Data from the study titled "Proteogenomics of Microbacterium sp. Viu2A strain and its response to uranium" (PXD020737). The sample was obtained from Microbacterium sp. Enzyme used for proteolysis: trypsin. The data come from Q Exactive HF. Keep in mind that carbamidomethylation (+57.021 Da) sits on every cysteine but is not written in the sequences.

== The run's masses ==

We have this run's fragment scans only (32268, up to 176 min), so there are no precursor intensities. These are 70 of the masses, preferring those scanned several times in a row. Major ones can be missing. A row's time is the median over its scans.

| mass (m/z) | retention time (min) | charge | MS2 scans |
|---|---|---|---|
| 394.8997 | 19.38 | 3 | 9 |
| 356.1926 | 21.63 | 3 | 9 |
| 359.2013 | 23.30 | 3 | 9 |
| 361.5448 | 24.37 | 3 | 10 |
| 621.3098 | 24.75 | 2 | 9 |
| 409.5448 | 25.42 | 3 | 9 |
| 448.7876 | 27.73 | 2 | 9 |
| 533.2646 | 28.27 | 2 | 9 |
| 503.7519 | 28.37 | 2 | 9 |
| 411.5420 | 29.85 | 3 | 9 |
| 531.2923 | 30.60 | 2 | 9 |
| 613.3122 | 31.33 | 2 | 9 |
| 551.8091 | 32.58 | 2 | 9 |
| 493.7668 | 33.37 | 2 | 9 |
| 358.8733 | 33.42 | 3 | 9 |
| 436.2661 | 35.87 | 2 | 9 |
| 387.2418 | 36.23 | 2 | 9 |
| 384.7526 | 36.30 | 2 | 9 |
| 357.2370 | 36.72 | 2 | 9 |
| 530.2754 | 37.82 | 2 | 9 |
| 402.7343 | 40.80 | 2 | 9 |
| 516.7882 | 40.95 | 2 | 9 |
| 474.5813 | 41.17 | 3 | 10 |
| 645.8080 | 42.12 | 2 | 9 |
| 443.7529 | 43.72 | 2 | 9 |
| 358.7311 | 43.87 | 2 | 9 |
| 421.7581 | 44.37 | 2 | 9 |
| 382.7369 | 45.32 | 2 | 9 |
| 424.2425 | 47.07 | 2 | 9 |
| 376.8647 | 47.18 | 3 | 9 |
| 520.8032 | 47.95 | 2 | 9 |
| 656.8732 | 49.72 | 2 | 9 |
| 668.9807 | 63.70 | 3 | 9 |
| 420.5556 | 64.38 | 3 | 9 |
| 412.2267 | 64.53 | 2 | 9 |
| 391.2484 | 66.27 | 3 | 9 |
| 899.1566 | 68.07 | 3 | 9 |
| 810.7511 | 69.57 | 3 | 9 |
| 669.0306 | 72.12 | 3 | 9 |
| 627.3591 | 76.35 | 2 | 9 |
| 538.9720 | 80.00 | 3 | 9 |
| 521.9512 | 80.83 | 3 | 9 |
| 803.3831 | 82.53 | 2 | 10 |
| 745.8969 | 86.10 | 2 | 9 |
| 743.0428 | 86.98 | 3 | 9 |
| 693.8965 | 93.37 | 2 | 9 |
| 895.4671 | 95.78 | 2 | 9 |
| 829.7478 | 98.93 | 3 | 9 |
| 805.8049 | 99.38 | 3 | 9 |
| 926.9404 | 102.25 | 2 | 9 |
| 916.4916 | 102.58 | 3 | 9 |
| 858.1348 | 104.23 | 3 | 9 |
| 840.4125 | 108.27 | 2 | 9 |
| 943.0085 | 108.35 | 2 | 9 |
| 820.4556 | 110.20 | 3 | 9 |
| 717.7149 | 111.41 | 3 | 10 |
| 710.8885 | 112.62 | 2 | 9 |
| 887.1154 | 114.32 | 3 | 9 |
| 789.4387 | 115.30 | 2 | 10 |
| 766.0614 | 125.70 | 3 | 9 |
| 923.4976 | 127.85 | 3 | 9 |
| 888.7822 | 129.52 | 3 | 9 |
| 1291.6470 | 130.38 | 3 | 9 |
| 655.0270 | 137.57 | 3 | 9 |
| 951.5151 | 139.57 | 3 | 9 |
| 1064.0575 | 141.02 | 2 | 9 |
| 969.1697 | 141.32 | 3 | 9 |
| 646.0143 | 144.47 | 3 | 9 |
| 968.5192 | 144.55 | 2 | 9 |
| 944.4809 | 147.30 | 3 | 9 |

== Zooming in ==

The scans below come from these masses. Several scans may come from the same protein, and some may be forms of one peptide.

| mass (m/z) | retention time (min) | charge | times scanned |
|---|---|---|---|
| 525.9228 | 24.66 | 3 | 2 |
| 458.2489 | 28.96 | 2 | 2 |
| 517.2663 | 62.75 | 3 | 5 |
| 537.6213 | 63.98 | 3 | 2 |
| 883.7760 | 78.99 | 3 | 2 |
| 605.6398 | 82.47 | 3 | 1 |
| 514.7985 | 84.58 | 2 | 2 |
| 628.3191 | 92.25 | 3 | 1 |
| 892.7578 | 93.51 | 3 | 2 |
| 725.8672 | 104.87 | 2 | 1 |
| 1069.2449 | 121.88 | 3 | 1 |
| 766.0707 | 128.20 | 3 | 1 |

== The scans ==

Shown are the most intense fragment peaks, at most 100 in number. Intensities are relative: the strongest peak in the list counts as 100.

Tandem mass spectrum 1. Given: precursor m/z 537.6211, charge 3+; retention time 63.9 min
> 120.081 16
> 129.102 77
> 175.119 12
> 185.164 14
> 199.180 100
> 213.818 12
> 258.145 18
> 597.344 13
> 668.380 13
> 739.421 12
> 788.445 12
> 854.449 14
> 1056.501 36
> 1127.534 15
Top candidate: LLSGLADSDAALTHAR
Confidence: high, 90%
Close rivals: none
Interpreted peaks:
199.180  a2
1056.501  y10
258.145  internal LSG
1127.534  y11
854.449  y8
597.344  y5
668.380  y6
739.421  y7
175.119  y1

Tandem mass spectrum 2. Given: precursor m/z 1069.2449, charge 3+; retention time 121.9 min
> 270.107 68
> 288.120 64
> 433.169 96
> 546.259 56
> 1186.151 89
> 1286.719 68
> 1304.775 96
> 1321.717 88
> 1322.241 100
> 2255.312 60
Top candidate: EASYIATVEDEVVVPLADQGPLIPGRPTLR
Confidence: low, 60%
Close rivals: something else [low, 40%]
Interpreted peaks:
433.169  b4-H2O
1304.775  y12
1186.151  y22(2+)
1321.717  y25(2+)
270.107  b3-H2O
288.120  b3
546.259  b5-H2O

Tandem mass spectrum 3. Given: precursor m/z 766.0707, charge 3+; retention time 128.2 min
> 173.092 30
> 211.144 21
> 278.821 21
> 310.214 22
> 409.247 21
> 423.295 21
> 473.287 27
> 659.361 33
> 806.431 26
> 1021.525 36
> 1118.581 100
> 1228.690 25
Top candidate: AEPTPIVLLDEPGGTFWQGLR
Confidence: high, 90%
Close rivals: none
Interpreted peaks:
1118.581  y10
1021.525  y9
659.361  y5
173.092  a2
473.287  y4
806.431  y6
310.214  internal PIV
409.247  internal PTPI
211.144  internal PI
423.295  internal PIVL

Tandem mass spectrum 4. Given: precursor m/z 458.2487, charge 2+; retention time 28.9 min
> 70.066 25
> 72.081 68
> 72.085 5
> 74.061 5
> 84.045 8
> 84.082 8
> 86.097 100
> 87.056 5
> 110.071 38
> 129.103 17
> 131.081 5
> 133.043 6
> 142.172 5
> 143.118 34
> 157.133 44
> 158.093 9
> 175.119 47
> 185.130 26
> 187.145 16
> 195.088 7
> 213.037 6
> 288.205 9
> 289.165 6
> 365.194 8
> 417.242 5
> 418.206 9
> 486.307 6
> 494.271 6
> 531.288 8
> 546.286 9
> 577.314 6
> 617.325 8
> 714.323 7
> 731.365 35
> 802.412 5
Top candidate: LANAEELR
Confidence: very high, 99%
Close rivals: none
Interpreted peaks:
86.097  Imm-L/I
175.119  y1
157.133  a2
731.365  y6
185.130  b2
288.205  y2
158.093  y1-NH3
546.286  y4
617.325  y5
84.045  Imm-E-H2O
417.242  y3
802.412  y7
87.056  Imm-N

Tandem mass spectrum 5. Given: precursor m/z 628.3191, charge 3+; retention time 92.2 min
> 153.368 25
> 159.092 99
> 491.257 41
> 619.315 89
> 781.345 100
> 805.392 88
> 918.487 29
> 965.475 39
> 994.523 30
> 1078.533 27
Top candidate: AHGSLDEALALWQTGSAR
Confidence: high, 90%
Close rivals: none
Interpreted peaks:
781.345  b8
159.092  Imm-W
619.315  y6
805.392  y7
491.257  y5
965.475  b10
918.487  y8

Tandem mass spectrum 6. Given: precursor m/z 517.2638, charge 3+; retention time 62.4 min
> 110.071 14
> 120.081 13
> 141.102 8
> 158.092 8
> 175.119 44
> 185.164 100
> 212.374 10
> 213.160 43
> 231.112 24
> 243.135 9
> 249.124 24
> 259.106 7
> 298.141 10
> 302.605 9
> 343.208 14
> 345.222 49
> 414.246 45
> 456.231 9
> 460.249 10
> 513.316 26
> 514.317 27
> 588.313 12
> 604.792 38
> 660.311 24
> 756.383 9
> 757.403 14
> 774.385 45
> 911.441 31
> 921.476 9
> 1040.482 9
Top candidate: VLEPAEHWQDGLR
Confidence: very high, 99%
Close rivals: none
Interpreted peaks:
185.164  a2
345.222  y3
774.385  y6
175.119  y1
213.160  b2
604.792  y10(2+)
911.441  y7
660.311  y11-H2O(2+)
110.071  Imm-H
588.313  y5
460.249  y4
298.141  internal EPA
243.135  internal LE
1040.482  y8
756.383  y6-H2O
456.231  y7(2+)
158.092  y1-NH3

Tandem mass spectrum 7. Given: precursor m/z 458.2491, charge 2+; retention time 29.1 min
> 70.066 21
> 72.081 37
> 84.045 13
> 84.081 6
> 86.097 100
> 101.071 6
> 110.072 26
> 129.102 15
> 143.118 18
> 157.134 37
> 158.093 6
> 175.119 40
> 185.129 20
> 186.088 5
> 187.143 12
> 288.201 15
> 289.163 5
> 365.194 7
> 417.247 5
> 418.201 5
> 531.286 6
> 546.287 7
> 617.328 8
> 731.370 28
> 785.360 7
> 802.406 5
Same precursor as scan 4 and at about the same time. Recurring here: scan 4's b2, y1, y2, y3, y4, y5, y6 and y7.
Top candidate: LANAEELR
Confidence: very high, 99%
Close rivals: none
Interpreted peaks:
86.097  Imm-L/I
175.119  y1
157.134  a2
731.370  y6
185.129  b2
288.201  y2
84.045  Imm-E-H2O
617.328  y5
546.287  y4
158.093  y1-NH3
802.406  y7
417.247  y3
186.088  internal AN

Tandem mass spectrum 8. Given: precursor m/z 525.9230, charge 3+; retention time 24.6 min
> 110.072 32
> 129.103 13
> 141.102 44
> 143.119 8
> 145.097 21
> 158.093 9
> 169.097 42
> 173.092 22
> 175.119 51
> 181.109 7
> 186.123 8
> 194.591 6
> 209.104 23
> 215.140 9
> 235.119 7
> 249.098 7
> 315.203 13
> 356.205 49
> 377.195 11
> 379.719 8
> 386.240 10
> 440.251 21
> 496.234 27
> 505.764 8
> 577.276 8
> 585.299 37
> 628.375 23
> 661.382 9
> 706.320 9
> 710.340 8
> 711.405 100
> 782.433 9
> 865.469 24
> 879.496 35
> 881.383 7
Top candidate: RLEGEEREAEMAR
Confidence: very high, 99%
Close rivals: none
Interpreted peaks:
175.119  y1
585.299  b5
496.234  y8(2+)
377.195  y3
706.320  y6
158.093  y1-NH3
577.276  y5
Probable co-eluting peptide: ATPAPVEAPAK (2+, m/z 526.29): b2 173.092, y3 315.203, y4 386.240, y7 711.405, y9 879.496

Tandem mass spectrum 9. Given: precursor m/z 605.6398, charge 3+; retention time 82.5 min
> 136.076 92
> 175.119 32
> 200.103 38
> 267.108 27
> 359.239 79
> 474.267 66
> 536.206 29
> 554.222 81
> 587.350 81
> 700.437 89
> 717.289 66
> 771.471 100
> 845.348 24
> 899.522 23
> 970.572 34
Top candidate: EHSAEYQAQALIDLAR
Confidence: very high, 99%
Close rivals: none
Interpreted peaks:
771.471  y7
136.076  Imm-Y
700.437  y6
554.222  b5
587.350  y5
359.239  y3
717.289  b6
474.267  y4
200.103  internal QA
970.572  y9
175.119  y1
536.206  b5-H2O
267.108  b2
845.348  b7
899.522  y8

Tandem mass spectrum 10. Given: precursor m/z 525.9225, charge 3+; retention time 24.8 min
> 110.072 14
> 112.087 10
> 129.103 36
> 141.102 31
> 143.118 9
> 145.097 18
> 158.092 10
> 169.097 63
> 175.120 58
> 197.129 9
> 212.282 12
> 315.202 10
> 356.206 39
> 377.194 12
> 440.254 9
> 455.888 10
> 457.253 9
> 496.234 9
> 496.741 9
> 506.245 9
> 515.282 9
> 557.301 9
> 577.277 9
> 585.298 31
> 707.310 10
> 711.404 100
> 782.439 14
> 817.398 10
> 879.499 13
The same precursor as scan 8 and at about the same time. The peaks in common include scan 8's b5, y1, y3, y5 and y8(2+).
Top candidate: RLEGEEREAEMAR
Confidence: high, 90%
Close rivals: none
Interpreted peaks:
175.120  y1
585.298  b5
377.194  y3
112.087  Imm-R-NH3
158.092  y1-NH3
557.301  a5
506.245  y4
496.234  y8(2+)
577.277  y5
Probable co-eluting peptide: ATPAPVEAPAK (2+, m/z 526.29): y3 315.202, y5 515.282, y7 711.404, y8 782.439, y9 879.499

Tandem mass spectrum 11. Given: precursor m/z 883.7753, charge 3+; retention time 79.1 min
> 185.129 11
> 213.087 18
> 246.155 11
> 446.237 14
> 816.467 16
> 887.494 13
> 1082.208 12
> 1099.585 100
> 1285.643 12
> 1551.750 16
Top candidate: LAASLAHGALSNEEGEPDASALVAEAR
Confidence: high, 90%
Close rivals: none
Interpreted peaks:
1099.585  y11
213.087  internal PD
816.467  y8
446.237  y4
887.494  y9
1285.643  y13
246.155  y2
185.129  b2

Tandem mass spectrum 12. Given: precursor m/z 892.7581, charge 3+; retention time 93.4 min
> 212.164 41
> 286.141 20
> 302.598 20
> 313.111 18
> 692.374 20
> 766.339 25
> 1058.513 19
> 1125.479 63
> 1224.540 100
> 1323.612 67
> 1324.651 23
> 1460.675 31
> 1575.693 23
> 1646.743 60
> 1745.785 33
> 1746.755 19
Top candidate: VADSGMTVAVVADHVVETENEYNAR
Confidence: high, 90%
Close rivals: none
Interpreted peaks:
1224.540  y10
1323.612  y11
1125.479  y9
1646.743  y14
1745.785  y15
1460.675  y12
766.339  y6
1575.693  y13
286.141  b3
1058.513  y19(2+)

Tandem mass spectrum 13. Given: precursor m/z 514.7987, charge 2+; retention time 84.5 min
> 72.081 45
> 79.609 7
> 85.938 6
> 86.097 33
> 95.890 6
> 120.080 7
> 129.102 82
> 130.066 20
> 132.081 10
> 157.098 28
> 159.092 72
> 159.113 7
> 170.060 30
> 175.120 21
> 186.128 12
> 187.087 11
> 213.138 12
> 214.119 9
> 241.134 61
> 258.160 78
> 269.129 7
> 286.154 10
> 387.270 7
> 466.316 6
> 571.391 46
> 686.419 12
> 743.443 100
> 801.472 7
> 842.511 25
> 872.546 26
Top candidate: WVGDALVLR
Confidence: very high, 99%
Close rivals: none
Interpreted peaks:
743.443  y7
129.102  internal VG-CO
258.160  a2
159.092  Imm-W
571.391  y5
72.081  Imm-V
86.097  Imm-L/I
157.098  internal VG
842.511  y8
175.120  y1
686.419  y6
286.154  b2
387.270  y3

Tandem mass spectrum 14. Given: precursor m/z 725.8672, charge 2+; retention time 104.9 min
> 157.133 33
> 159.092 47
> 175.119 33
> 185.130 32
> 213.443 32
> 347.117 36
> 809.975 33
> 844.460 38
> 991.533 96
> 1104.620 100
Top candidate: WCLFQLAQASAR
Confidence: high, 90%
Close rivals: none
Interpreted peaks:
1104.620  y10
991.533  y9
159.092  Imm-W
844.460  y8
347.117  b2
175.119  y1
157.133  internal LA-CO
185.130  internal LA

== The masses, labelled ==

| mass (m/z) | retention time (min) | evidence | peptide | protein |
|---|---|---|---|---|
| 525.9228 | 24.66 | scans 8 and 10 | RLEGEEREAEMAR | recN |
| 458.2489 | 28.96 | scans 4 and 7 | LANAEELR | recN |
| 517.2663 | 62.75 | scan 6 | VLEPAEHWQDGLR | Kojibiose phosphorylase (A0A4Y4B456) |
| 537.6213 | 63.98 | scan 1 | LLSGLADSDAALTHAR | recN |
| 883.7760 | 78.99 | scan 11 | LAASLAHGALSNEEGEPDASALVAEAR | recN |
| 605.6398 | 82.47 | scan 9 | EHSAEYQAQALIDLAR | 2-methylcitrate dehydratase (A0AAD3X4U6) |
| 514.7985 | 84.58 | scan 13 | WVGDALVLR | TIGR00730 family Rossman fold protein (A0AAJ5V9K5) |
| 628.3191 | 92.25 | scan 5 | AHGSLDEALALWQTGSAR | recN |
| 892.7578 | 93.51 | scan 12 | VADSGMTVAVVADHVVETENEYNAR | Kojibiose phosphorylase (A0A4Y4B456) |
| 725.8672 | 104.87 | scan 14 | WCLFQLAQASAR | Kojibiose phosphorylase (A0A4Y4B456) |
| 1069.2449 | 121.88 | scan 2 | EASYIATVEDEVVVPLADQGPLIPGRPTLR (uncertain) | Kojibiose phosphorylase (A0A4Y4B456), if the peptide is right |
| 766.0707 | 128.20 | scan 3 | AEPTPIVLLDEPGGTFWQGLR | TIGR00730 family Rossman fold protein (A0AAJ5V9K5) |

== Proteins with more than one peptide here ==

- Scans 1, 4, 5, 7, 8, 10 and 11: 5 peptides of DNA repair protein RecN (recN, A0A4Y4BCY9, Microbacterium maritypicum). These scans cover residues 225-259, 322-339 and 525-553 of its 563 residues.
- Scans 3 and 13: 2 peptides of TIGR00730 family Rossman fold protein (PWF71_09855, A0AAJ5V9K5, Microbacterium maritypicum). These scans cover residues 197-217 and 263-271 of its 346 residues.
- Scans 6, 12 and 14: 3 peptides of Kojibiose phosphorylase (MLI01_04840, A0A4Y4B456, Microbacterium maritypicum). These scans cover residues 204-216, 223-247 and 338-349 of its 834 residues. Scan 2 may belong here too.